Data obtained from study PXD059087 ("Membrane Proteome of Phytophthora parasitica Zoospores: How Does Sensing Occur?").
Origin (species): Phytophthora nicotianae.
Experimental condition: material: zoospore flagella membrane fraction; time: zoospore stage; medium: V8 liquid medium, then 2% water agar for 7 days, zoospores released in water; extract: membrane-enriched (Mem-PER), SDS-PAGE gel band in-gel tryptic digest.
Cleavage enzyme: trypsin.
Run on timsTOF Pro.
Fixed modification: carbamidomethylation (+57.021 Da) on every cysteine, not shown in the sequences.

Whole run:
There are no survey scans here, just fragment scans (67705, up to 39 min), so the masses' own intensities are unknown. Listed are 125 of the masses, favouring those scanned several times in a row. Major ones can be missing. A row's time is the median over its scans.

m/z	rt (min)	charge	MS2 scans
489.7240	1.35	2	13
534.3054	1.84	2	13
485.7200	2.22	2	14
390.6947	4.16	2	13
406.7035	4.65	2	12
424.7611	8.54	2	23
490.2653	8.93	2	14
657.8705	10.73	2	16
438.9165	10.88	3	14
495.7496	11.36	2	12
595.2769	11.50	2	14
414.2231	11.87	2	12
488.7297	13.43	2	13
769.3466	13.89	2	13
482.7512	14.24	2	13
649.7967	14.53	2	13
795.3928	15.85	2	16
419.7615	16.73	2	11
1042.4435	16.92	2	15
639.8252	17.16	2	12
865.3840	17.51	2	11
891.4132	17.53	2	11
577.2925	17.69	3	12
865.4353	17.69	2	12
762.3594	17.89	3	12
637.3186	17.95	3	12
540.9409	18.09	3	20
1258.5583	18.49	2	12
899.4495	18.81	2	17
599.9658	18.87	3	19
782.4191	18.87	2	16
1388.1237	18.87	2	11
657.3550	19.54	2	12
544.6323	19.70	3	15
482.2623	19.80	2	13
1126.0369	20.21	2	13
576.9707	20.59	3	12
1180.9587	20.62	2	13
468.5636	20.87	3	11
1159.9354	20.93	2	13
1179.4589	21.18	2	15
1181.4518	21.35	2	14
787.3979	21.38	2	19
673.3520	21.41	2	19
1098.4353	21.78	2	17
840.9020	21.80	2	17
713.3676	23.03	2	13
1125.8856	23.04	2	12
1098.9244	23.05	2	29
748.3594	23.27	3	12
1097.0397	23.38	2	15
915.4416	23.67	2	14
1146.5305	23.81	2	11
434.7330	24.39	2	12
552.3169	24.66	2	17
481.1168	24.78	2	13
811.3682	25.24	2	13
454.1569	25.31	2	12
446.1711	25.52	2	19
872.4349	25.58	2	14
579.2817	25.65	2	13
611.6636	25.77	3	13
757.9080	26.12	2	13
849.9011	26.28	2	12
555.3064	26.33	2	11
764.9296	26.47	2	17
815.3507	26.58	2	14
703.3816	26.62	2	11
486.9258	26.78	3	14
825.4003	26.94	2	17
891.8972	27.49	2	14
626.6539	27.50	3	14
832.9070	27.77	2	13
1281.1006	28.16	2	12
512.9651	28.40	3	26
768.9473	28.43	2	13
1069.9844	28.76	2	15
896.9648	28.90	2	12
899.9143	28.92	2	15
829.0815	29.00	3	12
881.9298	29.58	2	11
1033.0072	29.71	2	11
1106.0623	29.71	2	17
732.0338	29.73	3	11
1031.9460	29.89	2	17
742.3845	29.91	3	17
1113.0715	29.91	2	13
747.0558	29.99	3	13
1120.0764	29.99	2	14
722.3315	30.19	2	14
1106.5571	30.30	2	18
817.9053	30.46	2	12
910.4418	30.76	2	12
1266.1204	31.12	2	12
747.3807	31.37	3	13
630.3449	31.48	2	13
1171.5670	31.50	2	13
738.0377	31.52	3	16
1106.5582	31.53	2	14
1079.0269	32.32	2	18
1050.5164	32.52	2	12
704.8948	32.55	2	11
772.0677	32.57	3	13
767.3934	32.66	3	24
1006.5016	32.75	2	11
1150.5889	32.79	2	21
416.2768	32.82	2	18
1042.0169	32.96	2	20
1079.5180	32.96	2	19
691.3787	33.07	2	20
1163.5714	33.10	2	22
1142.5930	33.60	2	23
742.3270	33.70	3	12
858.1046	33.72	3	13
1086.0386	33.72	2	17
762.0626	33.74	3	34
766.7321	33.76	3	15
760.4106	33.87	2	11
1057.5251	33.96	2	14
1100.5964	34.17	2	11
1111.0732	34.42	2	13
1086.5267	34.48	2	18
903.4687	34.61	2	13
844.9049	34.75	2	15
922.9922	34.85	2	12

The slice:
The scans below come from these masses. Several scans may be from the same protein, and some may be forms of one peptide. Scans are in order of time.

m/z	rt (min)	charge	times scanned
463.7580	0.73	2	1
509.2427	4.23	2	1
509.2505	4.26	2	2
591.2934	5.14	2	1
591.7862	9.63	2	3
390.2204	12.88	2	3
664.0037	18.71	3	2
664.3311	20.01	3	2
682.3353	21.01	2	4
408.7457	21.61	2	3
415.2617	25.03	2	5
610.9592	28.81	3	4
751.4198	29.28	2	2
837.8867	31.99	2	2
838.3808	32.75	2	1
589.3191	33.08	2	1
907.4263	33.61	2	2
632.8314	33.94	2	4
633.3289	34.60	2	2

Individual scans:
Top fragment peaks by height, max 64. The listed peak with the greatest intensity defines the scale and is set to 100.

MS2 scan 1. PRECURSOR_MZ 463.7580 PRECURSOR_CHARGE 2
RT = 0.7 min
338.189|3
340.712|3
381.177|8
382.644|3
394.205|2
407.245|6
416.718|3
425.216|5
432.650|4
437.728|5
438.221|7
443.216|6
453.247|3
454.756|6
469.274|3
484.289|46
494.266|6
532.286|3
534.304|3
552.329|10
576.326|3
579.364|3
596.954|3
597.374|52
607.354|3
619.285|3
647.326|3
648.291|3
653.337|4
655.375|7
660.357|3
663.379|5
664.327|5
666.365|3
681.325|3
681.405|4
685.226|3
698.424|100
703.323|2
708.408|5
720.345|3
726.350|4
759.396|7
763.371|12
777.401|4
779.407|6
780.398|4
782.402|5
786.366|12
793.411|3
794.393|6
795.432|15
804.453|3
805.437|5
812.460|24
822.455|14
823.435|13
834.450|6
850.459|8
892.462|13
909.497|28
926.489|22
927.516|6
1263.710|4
Annotation:
340.712 → y6-H2O++
425.216 → b4-H2O
453.247 → TITH internal
454.756 → parent-H2O++
484.289 → y4
579.364 → y5-H2O
597.374 → y5
653.337 → a6
681.325 → b6
681.405 → y6-NH3
698.424 → y6
763.371 → b7-NH3
780.398 → b7
795.432 → y7-NH3
812.460 → y7
Possible identities:
1. NNTITHVK (99%)
From: Bacterial Pleckstrin homology domain-containing protein (L915_12965, W2GH41)

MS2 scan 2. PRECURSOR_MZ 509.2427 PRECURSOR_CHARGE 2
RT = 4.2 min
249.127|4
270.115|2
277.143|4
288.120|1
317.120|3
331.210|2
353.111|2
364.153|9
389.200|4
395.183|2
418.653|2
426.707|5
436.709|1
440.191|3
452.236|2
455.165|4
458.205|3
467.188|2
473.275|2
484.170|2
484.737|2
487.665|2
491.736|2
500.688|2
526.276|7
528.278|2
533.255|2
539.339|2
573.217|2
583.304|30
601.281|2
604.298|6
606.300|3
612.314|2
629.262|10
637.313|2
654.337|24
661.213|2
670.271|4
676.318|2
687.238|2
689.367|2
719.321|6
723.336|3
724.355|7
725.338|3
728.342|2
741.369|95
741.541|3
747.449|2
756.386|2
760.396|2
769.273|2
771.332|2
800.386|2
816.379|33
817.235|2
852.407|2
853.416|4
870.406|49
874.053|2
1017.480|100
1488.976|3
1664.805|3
Annotation:
249.127 → a2
288.120 → ESA internal
364.153 → b3
426.707 → y8-H2O++
526.276 → y4
583.304 → y5
637.313 → y6-NH3
654.337 → y6
728.342 → b7
741.369 → y7
852.407 → y8-H2O
870.406 → y8
1017.480 → parent
Possible identities:
1. FESAGHVDR (99%)
From: Bacterial Pleckstrin homology domain-containing protein (L915_12965, W2GH41)

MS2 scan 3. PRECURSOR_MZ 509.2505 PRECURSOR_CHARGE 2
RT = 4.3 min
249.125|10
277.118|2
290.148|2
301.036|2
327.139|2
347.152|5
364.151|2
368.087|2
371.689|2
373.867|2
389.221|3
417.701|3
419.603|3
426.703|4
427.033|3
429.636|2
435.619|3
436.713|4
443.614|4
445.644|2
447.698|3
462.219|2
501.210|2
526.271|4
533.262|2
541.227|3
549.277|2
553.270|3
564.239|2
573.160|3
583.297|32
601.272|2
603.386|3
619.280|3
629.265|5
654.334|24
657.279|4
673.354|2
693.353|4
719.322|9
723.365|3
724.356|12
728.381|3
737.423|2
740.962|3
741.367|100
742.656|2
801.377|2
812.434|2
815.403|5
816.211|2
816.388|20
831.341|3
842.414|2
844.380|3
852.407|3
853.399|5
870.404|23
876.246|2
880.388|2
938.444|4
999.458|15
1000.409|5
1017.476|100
The same precursor as scan 2 and at about the same time. Shared peaks include that scan's b3, y4, y5, y6, y7 and y8.
Annotation:
249.125 → a2
277.118 → b2
290.148 → y2
364.151 → b3
389.221 → y3
426.703 → y8-H2O++
526.271 → y4
583.297 → y5
601.272 → a6
629.265 → b6
654.334 → y6
723.365 → y7-H2O
741.367 → y7
852.407 → y8-H2O
870.404 → y8
1017.476 → parent
Possible identities:
1. FESAGHVDR (90%)
From: Bacterial Pleckstrin homology domain-containing protein (L915_12965, W2GH41)

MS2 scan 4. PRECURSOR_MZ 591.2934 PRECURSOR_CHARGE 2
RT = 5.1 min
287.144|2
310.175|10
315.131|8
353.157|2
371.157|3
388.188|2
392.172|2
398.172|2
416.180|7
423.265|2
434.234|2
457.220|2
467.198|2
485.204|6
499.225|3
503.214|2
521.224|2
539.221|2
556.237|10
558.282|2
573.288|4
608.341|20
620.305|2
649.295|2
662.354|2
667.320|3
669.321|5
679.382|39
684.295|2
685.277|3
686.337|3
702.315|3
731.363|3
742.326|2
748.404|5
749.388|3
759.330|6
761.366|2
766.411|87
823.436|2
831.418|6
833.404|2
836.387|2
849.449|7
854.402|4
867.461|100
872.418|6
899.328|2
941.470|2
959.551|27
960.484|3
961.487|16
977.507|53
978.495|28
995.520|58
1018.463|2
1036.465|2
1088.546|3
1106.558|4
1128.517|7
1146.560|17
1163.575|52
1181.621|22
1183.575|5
Annotation:
310.175 → y2
315.131 → b3
398.172 → b4-H2O
416.180 → b4
423.265 → y3
434.234 → y8++
485.204 → b5-H2O
503.214 → b5
556.237 → b6-H2O
608.341 → y5
662.354 → y6-NH3
679.382 → y6
684.295 → b7-H2O
685.277 → b7-NH3
702.315 → b7
748.404 → y7-H2O
749.388 → y7-NH3
759.330 → b8
766.411 → y7
849.449 → y8-H2O
854.402 → b9-H2O
867.461 → y8
872.418 → b9
977.507 → y9-H2O
978.495 → y9-NH3
995.520 → y9
1018.463 → b10-NH3
1106.558 → y10-H2O
Possible identities:
1. GEQTSAQGIYK (99%)
From: Bacterial Pleckstrin homology domain-containing protein (L915_12965, W2GH41)

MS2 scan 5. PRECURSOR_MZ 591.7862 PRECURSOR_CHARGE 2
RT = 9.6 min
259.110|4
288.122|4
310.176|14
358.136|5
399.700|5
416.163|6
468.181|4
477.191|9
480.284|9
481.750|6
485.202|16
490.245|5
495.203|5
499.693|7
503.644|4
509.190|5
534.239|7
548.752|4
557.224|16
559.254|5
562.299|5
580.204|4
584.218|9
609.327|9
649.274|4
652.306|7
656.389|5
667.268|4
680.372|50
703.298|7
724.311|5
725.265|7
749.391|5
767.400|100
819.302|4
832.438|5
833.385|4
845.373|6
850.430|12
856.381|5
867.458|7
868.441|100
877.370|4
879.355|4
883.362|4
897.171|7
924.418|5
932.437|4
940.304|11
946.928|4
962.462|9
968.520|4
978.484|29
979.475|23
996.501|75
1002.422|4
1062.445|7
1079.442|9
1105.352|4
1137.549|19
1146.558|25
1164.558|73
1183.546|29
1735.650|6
Compared with scan 4, this peptide measures about 0.99 Da heavier. Recurring here: that scan's y2. Shifted by that mass: scan 4's b7 to 703.298, y5 to 609.327, y6 to 680.372, y7 to 767.400, y8 to 868.441.
Annotation:
288.122 → SAQ[Deamidated] internal
310.176 → y2
480.284 → y4
485.202 → b5-H2O
490.245 → y9-NH3++
557.224 → b6-NH3
609.327 → y5
680.372 → y6
703.298 → b7
749.391 → y7-H2O
767.400 → y7
850.430 → y8-H2O
856.381 → b9-NH3
868.441 → y8
978.484 → y9-H2O
979.475 → y9-NH3
996.501 → y9
Possible identities:
1. GEQTSAQ[Deamidated]GIYK (99%)
From: Bacterial Pleckstrin homology domain-containing protein (L915_12965, W2GH41)

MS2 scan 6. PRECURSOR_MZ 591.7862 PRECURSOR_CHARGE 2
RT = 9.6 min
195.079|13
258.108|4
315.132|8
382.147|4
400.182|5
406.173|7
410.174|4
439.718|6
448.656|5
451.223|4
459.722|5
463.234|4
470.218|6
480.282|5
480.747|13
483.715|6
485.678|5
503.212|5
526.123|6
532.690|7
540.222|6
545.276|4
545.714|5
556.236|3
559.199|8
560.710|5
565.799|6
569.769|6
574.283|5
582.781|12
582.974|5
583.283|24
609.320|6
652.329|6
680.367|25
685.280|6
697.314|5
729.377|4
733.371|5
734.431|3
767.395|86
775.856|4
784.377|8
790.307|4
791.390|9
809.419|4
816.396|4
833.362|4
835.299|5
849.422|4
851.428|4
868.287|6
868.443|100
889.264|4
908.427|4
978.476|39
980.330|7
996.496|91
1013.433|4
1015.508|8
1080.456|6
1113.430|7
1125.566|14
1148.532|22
The same precursor as scan 5 and at about the same time. Recurring here: scan 5's y4, y5, y6, y7, y8 and y9.
Annotation:
258.108 → EQ internal
315.132 → b3
480.282 → y4
503.212 → b5
556.236 → b6-H2O
582.781 → parent-H2O++
583.283 → parent-NH3++
609.320 → y5
680.367 → y6
685.280 → b7-H2O
767.395 → y7
851.428 → y8-NH3
868.443 → y8
978.476 → y9-H2O
996.496 → y9
Possible identities:
1. GEQTSAQ[Deamidated]GIYK (99%)
From: Bacterial Pleckstrin homology domain-containing protein (L915_12965, W2GH41)

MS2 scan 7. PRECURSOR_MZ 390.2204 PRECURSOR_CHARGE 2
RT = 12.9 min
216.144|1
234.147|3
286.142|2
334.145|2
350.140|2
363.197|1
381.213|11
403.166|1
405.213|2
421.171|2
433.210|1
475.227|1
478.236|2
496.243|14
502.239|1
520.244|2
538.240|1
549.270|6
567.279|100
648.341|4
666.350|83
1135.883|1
Annotation:
234.147 → y2
286.142 → VAD internal
381.213 → y3
421.171 → ADFS internal
433.210 → VADF internal
478.236 → y4-H2O
496.243 → y4
549.270 → y5-H2O
567.279 → y5
648.341 → y6-H2O
666.350 → y6
Possible identities:
1. IVADFSK (99%)
From: Bacterial Pleckstrin homology domain-containing protein (L915_12965, W2GH41)

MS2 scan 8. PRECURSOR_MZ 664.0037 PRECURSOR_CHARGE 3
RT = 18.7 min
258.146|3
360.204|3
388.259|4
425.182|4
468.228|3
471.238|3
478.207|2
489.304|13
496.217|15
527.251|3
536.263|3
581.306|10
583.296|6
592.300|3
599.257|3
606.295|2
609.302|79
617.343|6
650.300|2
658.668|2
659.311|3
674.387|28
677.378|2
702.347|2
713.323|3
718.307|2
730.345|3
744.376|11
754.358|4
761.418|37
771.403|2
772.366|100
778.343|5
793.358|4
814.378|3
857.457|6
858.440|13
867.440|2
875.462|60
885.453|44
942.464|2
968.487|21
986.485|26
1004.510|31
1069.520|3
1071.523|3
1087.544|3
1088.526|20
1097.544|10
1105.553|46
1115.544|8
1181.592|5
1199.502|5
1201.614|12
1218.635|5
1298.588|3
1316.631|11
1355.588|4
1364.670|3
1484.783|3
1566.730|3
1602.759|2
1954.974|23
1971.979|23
Annotation:
258.146 → y2-NH3
388.259 → y3
425.182 → b4
478.207 → b5-H2O
489.304 → y4
496.217 → b5
581.306 → a6
606.295 → b11-H2O++
609.302 → b6
650.300 → b12-NH3++
674.387 → y6
744.376 → a7
754.358 → b7-H2O
761.418 → y7
772.366 → b7
793.358 → b15-NH3++
857.457 → y8-H2O
858.440 → y8-NH3
867.440 → b8-H2O
875.462 → y8
885.453 → b8
968.487 → b9-H2O
986.485 → b9
1004.510 → y9
1087.544 → y10-H2O
1088.526 → y10-NH3
1097.544 → b10-H2O
1105.553 → y10
1115.544 → b10
1201.614 → y11-NH3
1218.635 → y11
1298.588 → b12-H2O
1316.631 → b12
1364.670 → y12-NH3
1602.759 → b15
Possible identities:
1. HASEALYLTENSGQTLQK (99%)
From: Bacterial Pleckstrin homology domain-containing protein (L915_12965, W2GH41)

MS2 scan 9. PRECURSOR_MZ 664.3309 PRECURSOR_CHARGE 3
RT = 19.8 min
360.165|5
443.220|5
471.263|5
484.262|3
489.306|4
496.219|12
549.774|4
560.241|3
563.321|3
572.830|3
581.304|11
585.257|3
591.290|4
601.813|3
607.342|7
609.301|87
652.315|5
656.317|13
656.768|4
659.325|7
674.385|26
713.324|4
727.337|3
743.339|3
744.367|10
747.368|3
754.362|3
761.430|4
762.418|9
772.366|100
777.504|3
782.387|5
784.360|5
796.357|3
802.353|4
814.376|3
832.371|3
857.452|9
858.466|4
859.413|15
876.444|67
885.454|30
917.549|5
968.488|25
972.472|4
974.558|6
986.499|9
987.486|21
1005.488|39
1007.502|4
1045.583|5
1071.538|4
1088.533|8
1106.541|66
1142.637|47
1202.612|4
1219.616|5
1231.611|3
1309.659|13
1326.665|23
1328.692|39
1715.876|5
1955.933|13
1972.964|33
Against scan 8, this peptide measures about 0.98 Da heavier. The peaks in common include that scan's b5, b6, b7, b8, b9, y4, y6 and y7. Moved by the same mass: scan 8's y8 to 876.444, y9 to 1005.488, y10 to 1106.541, y11 to 1219.616.
Annotation:
443.220 → b8++
489.306 → y4
496.219 → b5
581.304 → a6
591.290 → b6-H2O
609.301 → b6
674.385 → y6
743.339 → b14-NH3++
744.367 → a7
754.362 → b7-H2O
761.430 → y7
772.366 → b7
857.452 → a8
859.413 → y8-NH3
876.444 → y8
885.454 → b8
968.488 → b9-H2O
986.499 → b9
987.486 → y9-H2O
1005.488 → y9
1088.533 → y10-H2O
1106.541 → y10
1202.612 → y11-NH3
1219.616 → y11
Possible identities:
1. HASEALYLTEN[Deamidated]SGQTLQK (95%)
From: Bacterial Pleckstrin homology domain-containing protein (L915_12965, W2GH41)

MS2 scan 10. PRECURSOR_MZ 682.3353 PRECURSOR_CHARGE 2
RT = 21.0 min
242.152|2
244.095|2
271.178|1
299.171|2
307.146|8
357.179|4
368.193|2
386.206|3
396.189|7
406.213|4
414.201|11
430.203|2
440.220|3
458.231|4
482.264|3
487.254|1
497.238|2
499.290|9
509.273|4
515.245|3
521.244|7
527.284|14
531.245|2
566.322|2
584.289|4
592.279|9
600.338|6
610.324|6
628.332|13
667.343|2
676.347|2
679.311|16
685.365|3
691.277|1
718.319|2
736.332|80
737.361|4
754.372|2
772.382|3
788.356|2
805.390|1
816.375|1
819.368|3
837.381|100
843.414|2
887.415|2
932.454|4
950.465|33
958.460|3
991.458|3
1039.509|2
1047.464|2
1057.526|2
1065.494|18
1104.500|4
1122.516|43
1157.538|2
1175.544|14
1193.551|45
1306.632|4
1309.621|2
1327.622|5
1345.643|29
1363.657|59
Annotation:
242.152 → b3
244.095 → AGD internal
271.178 → a4
299.171 → b4
307.146 → y2
357.179 → LAGD internal
386.206 → a5
396.189 → b5-H2O
406.213 → y3
414.201 → b5
499.290 → a6
509.273 → b6-H2O
521.244 → y4
527.284 → b6
592.279 → y5
600.338 → a7
610.324 → b7-H2O
628.332 → b7
667.343 → b8-H2O
679.311 → y6
718.319 → y7-H2O
736.332 → y7
754.372 → b9-H2O
772.382 → b9
819.368 → y8-H2O
837.381 → y8
843.414 → b10
932.454 → y9-H2O
950.465 → y9
958.460 → b11
1039.509 → b12-H2O
1057.526 → b12
1065.494 → y10
1104.500 → y11-H2O
1122.516 → y11
1175.544 → y12-H2O
1193.551 → y12
1306.632 → y13
1363.657 → parent
Possible identities:
1. GLAGDLTGSADVCK (50%)
2. GLAGDITGSADVCK (50%)
From: Bacterial Pleckstrin homology domain-containing protein (L915_12965, W2GH41)

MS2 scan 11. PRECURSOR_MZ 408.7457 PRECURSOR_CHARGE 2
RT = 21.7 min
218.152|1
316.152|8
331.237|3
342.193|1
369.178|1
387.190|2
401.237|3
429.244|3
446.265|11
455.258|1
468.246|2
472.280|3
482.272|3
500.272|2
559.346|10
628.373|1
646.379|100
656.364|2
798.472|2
Annotation:
218.152 → y2
316.152 → SID internal
331.237 → y3
446.265 → y4
468.246 → b5-H2O
559.346 → y5
628.373 → y6-H2O
646.379 → y6
Possible identities:
1. GISIDIAK (95%)
From: Bacterial Pleckstrin homology domain-containing protein (L915_12965, W2GH41)

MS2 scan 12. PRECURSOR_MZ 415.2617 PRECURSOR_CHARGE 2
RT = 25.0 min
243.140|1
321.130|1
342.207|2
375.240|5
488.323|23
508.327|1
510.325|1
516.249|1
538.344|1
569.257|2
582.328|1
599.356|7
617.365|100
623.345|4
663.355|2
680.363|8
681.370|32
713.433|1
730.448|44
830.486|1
Annotation:
342.207 → b3
375.240 → y3
488.323 → y4
599.356 → y5-H2O
617.365 → y5
713.433 → y6-NH3
730.448 → y6
Possible identities:
1. VLELLSR (90%)
2. VIEIISR (5%)
From: Bacterial Pleckstrin homology domain-containing protein (L915_12965, W2GH41)

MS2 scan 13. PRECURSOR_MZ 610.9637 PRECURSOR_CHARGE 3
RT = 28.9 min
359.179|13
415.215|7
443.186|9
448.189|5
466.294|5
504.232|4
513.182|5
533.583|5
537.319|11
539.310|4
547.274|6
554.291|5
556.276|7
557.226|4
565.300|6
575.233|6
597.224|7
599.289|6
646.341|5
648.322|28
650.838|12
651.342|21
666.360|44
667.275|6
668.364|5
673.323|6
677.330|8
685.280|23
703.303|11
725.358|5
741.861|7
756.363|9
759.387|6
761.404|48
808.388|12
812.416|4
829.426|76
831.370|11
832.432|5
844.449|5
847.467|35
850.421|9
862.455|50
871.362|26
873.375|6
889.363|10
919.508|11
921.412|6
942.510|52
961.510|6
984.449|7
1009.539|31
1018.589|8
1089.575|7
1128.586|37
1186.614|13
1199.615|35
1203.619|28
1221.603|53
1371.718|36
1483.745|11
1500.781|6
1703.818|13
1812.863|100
Annotation:
415.215 → y6++
537.319 → y4
556.276 → y8-NH3++
650.838 → y10++
666.360 → y5
685.280 → b7-H2O
703.303 → b7
741.861 → y12-H2O++
808.388 → y13++
829.426 → y6
871.362 → b8-H2O
889.363 → b8
942.510 → y7
984.449 → b9-H2O
1128.586 → y8
1199.615 → y9
1371.718 → y11
1483.745 → y12-NH3
Possible identities:
1. QSDEATAWLYEAYKR (99%)
From: Bacterial Pleckstrin homology domain-containing protein (L915_12965, W2GH41)

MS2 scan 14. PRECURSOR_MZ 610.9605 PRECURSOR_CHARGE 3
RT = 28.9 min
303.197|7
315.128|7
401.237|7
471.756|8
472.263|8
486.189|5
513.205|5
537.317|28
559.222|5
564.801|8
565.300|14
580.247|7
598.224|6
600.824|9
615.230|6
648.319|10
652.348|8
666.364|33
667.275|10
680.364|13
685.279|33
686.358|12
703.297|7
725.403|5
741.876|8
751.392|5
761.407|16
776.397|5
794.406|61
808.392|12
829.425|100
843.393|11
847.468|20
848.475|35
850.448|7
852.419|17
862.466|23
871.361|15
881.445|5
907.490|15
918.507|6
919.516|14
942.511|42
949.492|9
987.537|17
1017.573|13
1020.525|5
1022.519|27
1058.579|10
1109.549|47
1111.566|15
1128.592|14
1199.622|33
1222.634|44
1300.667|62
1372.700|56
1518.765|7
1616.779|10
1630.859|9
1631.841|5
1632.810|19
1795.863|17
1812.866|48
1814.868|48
The same precursor as scan 13 and at about the same time. Shared peaks include that scan's b7, y4, y5, y6, y7, y8, y9 and y13++.
Annotation:
471.756 → y7++
513.205 → b5-H2O
537.317 → y4
564.801 → y8++
615.230 → b6-NH3
666.364 → y5
685.279 → b7-H2O
686.358 → y11++
703.297 → b7
741.876 → y12-H2O++
808.392 → y13++
829.425 → y6
843.393 → y14-NH3++
871.361 → b8-H2O
942.511 → y7
1111.566 → y8-NH3
1128.592 → y8
1199.622 → y9
1300.667 → y10
Possible identities:
1. QSDEATAWLYEAYKR (99%)
From: Bacterial Pleckstrin homology domain-containing protein (L915_12965, W2GH41)
Likely co-fragmented peptide: LSDINTDGLFK/2 at m/z 611.82, with y6 680.364, y7 794.406, y8 907.490, y9 1022.519, y10 1109.549

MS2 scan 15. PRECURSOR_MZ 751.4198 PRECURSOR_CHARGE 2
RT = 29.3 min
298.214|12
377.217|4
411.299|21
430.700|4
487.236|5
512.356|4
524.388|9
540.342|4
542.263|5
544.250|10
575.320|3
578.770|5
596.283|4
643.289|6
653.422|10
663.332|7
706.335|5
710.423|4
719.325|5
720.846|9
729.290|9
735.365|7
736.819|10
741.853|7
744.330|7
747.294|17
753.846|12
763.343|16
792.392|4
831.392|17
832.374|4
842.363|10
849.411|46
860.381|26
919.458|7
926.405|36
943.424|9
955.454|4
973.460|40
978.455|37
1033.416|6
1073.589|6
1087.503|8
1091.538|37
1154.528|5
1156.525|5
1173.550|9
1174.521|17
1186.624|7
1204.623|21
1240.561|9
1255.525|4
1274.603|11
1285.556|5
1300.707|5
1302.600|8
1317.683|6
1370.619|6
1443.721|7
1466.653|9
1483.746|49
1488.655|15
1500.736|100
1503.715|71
Annotation:
298.214 → b3
377.217 → y3
411.299 → b4
524.388 → b5
653.422 → b6
792.392 → y7
831.392 → y8-H2O
849.411 → y8
978.455 → y9
1091.538 → y10
1204.623 → y11
Possible identities:
1. ALILLEGENATTTR (99%)
From: Bacterial Pleckstrin homology domain-containing protein (L915_12965, W2GH41)
Likely co-fragmented peptide: IFTNVYGEDTWR/2 at m/z 750.86, with b5 575.320, y6 763.343, y7 926.405, y10 1240.561

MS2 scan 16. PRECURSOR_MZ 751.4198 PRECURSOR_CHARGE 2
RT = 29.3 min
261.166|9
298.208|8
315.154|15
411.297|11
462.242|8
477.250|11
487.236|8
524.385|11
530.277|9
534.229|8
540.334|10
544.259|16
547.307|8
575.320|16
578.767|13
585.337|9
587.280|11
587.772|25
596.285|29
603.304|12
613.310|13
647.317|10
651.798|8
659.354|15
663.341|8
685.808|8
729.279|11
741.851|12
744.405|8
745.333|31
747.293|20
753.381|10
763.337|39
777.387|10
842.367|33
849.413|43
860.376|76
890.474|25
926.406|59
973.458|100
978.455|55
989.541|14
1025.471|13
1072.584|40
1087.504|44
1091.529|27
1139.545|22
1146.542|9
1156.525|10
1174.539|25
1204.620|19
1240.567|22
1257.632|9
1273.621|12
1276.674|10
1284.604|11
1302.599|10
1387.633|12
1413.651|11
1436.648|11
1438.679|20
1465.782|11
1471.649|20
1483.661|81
Same precursor as scan 15 and at about the same time. Shared peaks include that scan's b3, b4, b5, y8, y9, y10 and y11.
Annotation:
298.208 → b3
411.297 → b4
524.385 → b5
659.354 → y12++
663.341 → y6
849.413 → y8
978.455 → y9
1091.529 → y10
1204.620 → y11
Possible identities:
1. ALILLEGENATTTR (90%)
From: Bacterial Pleckstrin homology domain-containing protein (L915_12965, W2GH41)
Likely co-fragmented peptide: IFTNVYGEDTWR/2 at m/z 750.86, with b5 575.320, y6 763.337, y7 926.406, y8 1025.471, y10 1240.567, y11 1387.633

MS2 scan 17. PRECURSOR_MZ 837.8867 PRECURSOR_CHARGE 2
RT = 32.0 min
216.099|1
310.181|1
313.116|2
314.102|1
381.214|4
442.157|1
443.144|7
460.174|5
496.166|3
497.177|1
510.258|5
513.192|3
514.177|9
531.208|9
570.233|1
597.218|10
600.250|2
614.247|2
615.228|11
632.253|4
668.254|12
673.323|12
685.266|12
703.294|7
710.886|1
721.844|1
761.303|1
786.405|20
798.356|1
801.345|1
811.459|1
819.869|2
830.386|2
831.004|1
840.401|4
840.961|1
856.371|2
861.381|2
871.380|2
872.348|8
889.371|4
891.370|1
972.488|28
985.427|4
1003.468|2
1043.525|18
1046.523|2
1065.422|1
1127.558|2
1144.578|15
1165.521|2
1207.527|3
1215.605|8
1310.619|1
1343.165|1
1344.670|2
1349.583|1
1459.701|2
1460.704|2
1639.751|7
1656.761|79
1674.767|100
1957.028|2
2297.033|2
Compared with scan 14, the neutral mass is about 156.10 Da lighter. The peaks in common include scan 14's b7. Moved by the same mass: that scan's y4 to 381.214 (y3 here), y5 to 510.258 (y4 here), y6 to 673.323 (y5 here), y7 to 786.405 (y6 here), y8 to 972.488 (y7 here).
Annotation:
216.099 → b2
310.181 → y2
313.116 → b3-H2O
314.102 → b3-NH3
381.214 → y3
442.157 → b4-H2O
443.144 → b4-NH3
460.174 → b4
510.258 → y4
513.192 → b5-H2O
514.177 → b5-NH3
531.208 → b5
614.247 → b6-H2O
615.228 → b6-NH3
632.253 → b6
673.323 → y5
703.294 → b7
721.844 → y12-NH3++
786.405 → y6
861.381 → a8
872.348 → b8-NH3
889.371 → b8
972.488 → y7
985.427 → b9-NH3
1043.525 → y8
1127.558 → y9-NH3
1144.578 → y9
1165.521 → b10
1215.605 → y10
1344.670 → y11
1459.701 → y12
1460.704 → y12 iso1
1674.767 → parent
Possible identities:
1. QSDEATAWLYEAYK (99%)
From: Bacterial Pleckstrin homology domain-containing protein (L915_12965, W2GH41)

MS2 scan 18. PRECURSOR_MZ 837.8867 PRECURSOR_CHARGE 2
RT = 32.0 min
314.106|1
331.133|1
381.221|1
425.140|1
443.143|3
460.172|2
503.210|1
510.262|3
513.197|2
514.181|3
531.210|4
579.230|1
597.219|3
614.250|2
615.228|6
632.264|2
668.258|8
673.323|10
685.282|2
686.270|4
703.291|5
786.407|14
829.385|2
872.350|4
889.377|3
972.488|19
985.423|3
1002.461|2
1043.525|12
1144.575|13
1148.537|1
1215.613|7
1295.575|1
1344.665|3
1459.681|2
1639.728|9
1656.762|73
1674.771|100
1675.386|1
The same precursor as scan 17 and at about the same time. The peaks in common include that scan's y5, y6, y7, y8, y9, y10, y11 and y12.
Annotation:
314.106 → b3-NH3
331.133 → b3
381.221 → y3
443.143 → b4-NH3
460.172 → b4
503.210 → a5
510.262 → y4
513.197 → b5-H2O
514.181 → b5-NH3
531.210 → b5
614.250 → b6-H2O
615.228 → b6-NH3
632.264 → b6
673.323 → y5
685.282 → b7-H2O
686.270 → b7-NH3
703.291 → b7
786.407 → y6
829.385 → parent-NH3++
872.350 → b8-NH3
889.377 → b8
972.488 → y7
985.423 → b9-NH3
1002.461 → b9
1043.525 → y8
1144.575 → y9
1215.613 → y10
1344.665 → y11
1459.681 → y12
1674.771 → parent
Possible identities:
1. QSDEATAWLYEAYK (99%)
From: Bacterial Pleckstrin homology domain-containing protein (L915_12965, W2GH41)

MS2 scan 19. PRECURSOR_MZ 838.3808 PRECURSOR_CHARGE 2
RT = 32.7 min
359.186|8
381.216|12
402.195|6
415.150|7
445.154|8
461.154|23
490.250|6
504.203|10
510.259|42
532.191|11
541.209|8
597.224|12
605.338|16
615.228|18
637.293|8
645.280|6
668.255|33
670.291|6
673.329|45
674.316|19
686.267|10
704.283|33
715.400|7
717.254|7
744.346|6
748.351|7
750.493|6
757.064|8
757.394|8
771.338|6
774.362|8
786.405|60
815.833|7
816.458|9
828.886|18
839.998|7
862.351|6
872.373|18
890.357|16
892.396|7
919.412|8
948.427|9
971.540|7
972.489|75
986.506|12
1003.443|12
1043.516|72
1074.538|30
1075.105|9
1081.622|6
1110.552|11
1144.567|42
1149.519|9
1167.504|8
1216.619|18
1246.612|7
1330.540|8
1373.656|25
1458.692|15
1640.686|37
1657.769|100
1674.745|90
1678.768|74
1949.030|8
Against scan 17, this peptide measures about 0.99 Da heavier. Recurring here: that scan's y3, y4, y5, y6, y7, y8 and y9. Shifted by that mass: that scan's b4 to 461.154, b5 to 532.191, b7 to 704.283, b8 to 890.357.
Annotation:
381.216 → y3
461.154 → b4
510.259 → y4
532.191 → b5
615.228 → b6-H2O
673.329 → y5
686.267 → b7-H2O
704.283 → b7
786.405 → y6
890.357 → b8
972.489 → y7
1003.443 → b9
1043.516 → y8
1144.567 → y9
Possible identities:
1. Q[Deamidated]SDEATAWLYEAYK (98%)
From: Bacterial Pleckstrin homology domain-containing protein (L915_12965, W2GH41)

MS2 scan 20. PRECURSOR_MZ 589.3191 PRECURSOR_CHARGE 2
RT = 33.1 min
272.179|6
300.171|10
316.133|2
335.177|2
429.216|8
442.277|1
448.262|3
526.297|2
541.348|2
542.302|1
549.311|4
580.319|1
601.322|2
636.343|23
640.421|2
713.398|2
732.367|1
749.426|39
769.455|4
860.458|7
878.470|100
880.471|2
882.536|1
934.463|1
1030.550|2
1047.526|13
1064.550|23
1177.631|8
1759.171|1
Annotation:
272.179 → a2
300.171 → b2
316.133 → WE internal
335.177 → y3
429.216 → b3
448.262 → y4
542.302 → b4
549.311 → y5
580.319 → parent-H2O++
636.343 → y6
749.426 → y7
860.458 → y8-H2O
878.470 → y8
1047.526 → y9-NH3
1064.550 → y9
1177.631 → parent
Possible identities:
1. LWEISTLGMK (99%)
From: Bacterial Pleckstrin homology domain-containing protein (L915_12965, W2GH41)

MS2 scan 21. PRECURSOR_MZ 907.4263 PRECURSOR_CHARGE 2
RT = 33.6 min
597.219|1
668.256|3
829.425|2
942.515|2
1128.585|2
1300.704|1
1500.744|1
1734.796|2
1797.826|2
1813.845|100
Relative to scan 14, this peptide measures about 17.02 Da lighter. The peaks in common include that scan's y6, y7 and y8.
Annotation:
597.219 → b6-H2O
668.256 → b7-H2O
829.425 → y6
942.515 → y7
1128.585 → y8
1500.744 → y12
1813.845 → parent
Possible identities:
1. [Gln->pyro-Glu]-QSDEATAWLYEAYKR (90%)
From: Bacterial Pleckstrin homology domain-containing protein (L915_12965, W2GH41)

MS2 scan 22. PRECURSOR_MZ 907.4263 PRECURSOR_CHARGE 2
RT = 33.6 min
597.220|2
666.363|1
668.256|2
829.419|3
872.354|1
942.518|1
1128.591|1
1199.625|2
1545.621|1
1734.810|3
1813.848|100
Same precursor as scan 21 and at about the same time. Shared peaks include scan 21's y6, y7 and y8.
Annotation:
597.220 → b6-H2O
666.363 → y5
668.256 → b7-H2O
829.419 → y6
872.354 → b8
942.518 → y7
1128.591 → y8
1199.625 → y9
1813.848 → parent
Possible identities:
1. [Gln->pyro-Glu]-QSDEATAWLYEAYKR (90%)
From: Bacterial Pleckstrin homology domain-containing protein (L915_12965, W2GH41)

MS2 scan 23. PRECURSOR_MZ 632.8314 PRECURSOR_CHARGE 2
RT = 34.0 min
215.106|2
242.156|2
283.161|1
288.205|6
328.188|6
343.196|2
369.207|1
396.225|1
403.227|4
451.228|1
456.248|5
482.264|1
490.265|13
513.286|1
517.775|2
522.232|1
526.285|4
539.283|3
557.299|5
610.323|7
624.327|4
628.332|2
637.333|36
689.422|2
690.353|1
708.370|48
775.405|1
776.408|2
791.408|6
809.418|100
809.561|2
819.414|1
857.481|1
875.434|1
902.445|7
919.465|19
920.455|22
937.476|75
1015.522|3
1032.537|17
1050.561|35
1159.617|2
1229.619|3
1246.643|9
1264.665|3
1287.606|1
Annotation:
215.106 → b2
288.205 → y2
328.188 → b3
343.196 → IQT internal
403.227 → y3
456.248 → b4
490.265 → y4
539.283 → b5-H2O
557.299 → b5
610.323 → b6-H2O
624.327 → parent-NH3++
628.332 → b6
637.333 → y5
690.353 → y6-H2O
708.370 → y6
775.405 → b7
791.408 → y7-H2O
809.418 → y7
919.465 → y8-H2O
920.455 → y8-NH3
937.476 → y8
1050.561 → y9
1264.665 → parent
Possible identities:
1. DVIQTAFSDLR (99%)
From: Bacterial Pleckstrin homology domain-containing protein (L915_12965, W2GH41)

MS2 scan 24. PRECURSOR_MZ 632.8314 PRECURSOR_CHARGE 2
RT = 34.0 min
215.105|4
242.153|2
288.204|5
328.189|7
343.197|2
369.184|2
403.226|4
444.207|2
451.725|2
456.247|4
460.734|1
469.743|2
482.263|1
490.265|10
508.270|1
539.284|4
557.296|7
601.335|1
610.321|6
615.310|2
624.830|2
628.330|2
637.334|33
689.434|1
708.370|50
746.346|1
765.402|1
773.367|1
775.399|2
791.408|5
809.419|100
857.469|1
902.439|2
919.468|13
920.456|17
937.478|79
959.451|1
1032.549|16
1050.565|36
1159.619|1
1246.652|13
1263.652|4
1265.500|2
The same precursor as scan 23 and at about the same time. The peaks in common include scan 23's b7, y2, y4, y5, y6, y7, y8 and y9.
Annotation:
215.105 → b2
242.153 → IQ internal
288.204 → y2
328.189 → b3
343.197 → IQT internal
456.247 → b4
460.734 → y8-NH3++
490.265 → y4
539.284 → b5-H2O
557.296 → b5
610.321 → b6-H2O
628.330 → b6
637.334 → y5
708.370 → y6
775.399 → b7
791.408 → y7-H2O
809.419 → y7
919.468 → y8-H2O
920.456 → y8-NH3
937.478 → y8
959.451 → b9-H2O
1032.549 → y9-H2O
1050.565 → y9
Possible identities:
1. DVIQTAFSDLR (99%)
From: Bacterial Pleckstrin homology domain-containing protein (L915_12965, W2GH41)

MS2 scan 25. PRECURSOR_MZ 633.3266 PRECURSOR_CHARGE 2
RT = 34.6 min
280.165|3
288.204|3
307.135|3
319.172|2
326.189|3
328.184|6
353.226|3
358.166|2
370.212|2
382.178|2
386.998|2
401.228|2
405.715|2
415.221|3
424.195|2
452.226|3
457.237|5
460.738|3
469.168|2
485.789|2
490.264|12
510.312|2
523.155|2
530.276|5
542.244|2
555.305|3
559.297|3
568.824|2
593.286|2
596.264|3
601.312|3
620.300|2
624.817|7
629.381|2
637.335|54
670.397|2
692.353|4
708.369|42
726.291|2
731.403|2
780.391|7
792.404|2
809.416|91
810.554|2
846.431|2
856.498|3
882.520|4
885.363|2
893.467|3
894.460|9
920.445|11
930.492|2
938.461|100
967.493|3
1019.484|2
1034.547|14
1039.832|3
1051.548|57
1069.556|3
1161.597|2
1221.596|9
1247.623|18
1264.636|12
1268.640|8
Against scan 23, this peptide measures about 0.99 Da heavier. The peaks in common include scan 23's b3, y2, y4, y5, y6 and y7. Moved by the same mass: that scan's b4 to 457.237, y8 to 938.461, y9 to 1051.548.
Annotation:
288.204 → y2
319.172 → y5++
328.184 → b3
415.221 → IQ[Deamidated]TA internal
457.237 → b4
490.264 → y4
620.300 → y5-NH3
624.817 → parent-NH3++
637.335 → y5
708.369 → y6
792.404 → y7-NH3
809.416 → y7
920.445 → y8-H2O
938.461 → y8
1051.548 → y9
Possible identities:
1. DVIQ[Deamidated]TAFSDLR (99%)
From: Bacterial Pleckstrin homology domain-containing protein (L915_12965, W2GH41)

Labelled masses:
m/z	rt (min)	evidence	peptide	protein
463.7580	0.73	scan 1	NNTITHVK	Bacterial Pleckstrin homology domain-containing protein (W2GH41)
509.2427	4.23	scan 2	FESAGHVDR	Bacterial Pleckstrin homology domain-containing protein (W2GH41)
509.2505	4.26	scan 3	FESAGHVDR	Bacterial Pleckstrin homology domain-containing protein (W2GH41)
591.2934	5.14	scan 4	GEQTSAQGIYK	Bacterial Pleckstrin homology domain-containing protein (W2GH41)
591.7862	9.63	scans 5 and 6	GEQTSAQ[Deamidated]GIYK	Bacterial Pleckstrin homology domain-containing protein (W2GH41)
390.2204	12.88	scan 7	IVADFSK	Bacterial Pleckstrin homology domain-containing protein (W2GH41)
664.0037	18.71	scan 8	HASEALYLTENSGQTLQK	Bacterial Pleckstrin homology domain-containing protein (W2GH41)
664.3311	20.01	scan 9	HASEALYLTEN[Deamidated]SGQTLQK	Bacterial Pleckstrin homology domain-containing protein (W2GH41)
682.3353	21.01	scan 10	GLAGDLTGSADVCK (I or L uncertain)	Bacterial Pleckstrin homology domain-containing protein (W2GH41)
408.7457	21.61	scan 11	GISIDIAK	Bacterial Pleckstrin homology domain-containing protein (W2GH41)
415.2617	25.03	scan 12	VLELLSR	Bacterial Pleckstrin homology domain-containing protein (W2GH41)
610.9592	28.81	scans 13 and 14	QSDEATAWLYEAYKR	Bacterial Pleckstrin homology domain-containing protein (W2GH41)
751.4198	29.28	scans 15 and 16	ALILLEGENATTTR	Bacterial Pleckstrin homology domain-containing protein (W2GH41)
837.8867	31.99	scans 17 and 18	QSDEATAWLYEAYK	Bacterial Pleckstrin homology domain-containing protein (W2GH41)
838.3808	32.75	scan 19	Q[Deamidated]SDEATAWLYEAYK	Bacterial Pleckstrin homology domain-containing protein (W2GH41)
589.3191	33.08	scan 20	LWEISTLGMK	Bacterial Pleckstrin homology domain-containing protein (W2GH41)
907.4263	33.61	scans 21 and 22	[Gln->pyro-Glu]-QSDEATAWLYEAYKR	Bacterial Pleckstrin homology domain-containing protein (W2GH41)
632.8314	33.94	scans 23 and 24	DVIQTAFSDLR	Bacterial Pleckstrin homology domain-containing protein (W2GH41)
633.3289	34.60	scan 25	DVIQ[Deamidated]TAFSDLR	Bacterial Pleckstrin homology domain-containing protein (W2GH41)

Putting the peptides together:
- Scans 1, 2, 3, 4, 5, 6, 7, 8, 9, 10, 11, 12, 13, 14, 15, 16, 17, 18, 19, 20, 21, 22, 23, 24 and 25: 13 peptides of Bacterial Pleckstrin homology domain-containing protein (L915_12965, W2GH41). These scans cover residues 40-60, 90-103, 113-129, 141-166, 174-216 and 224-234 of its 241 residues.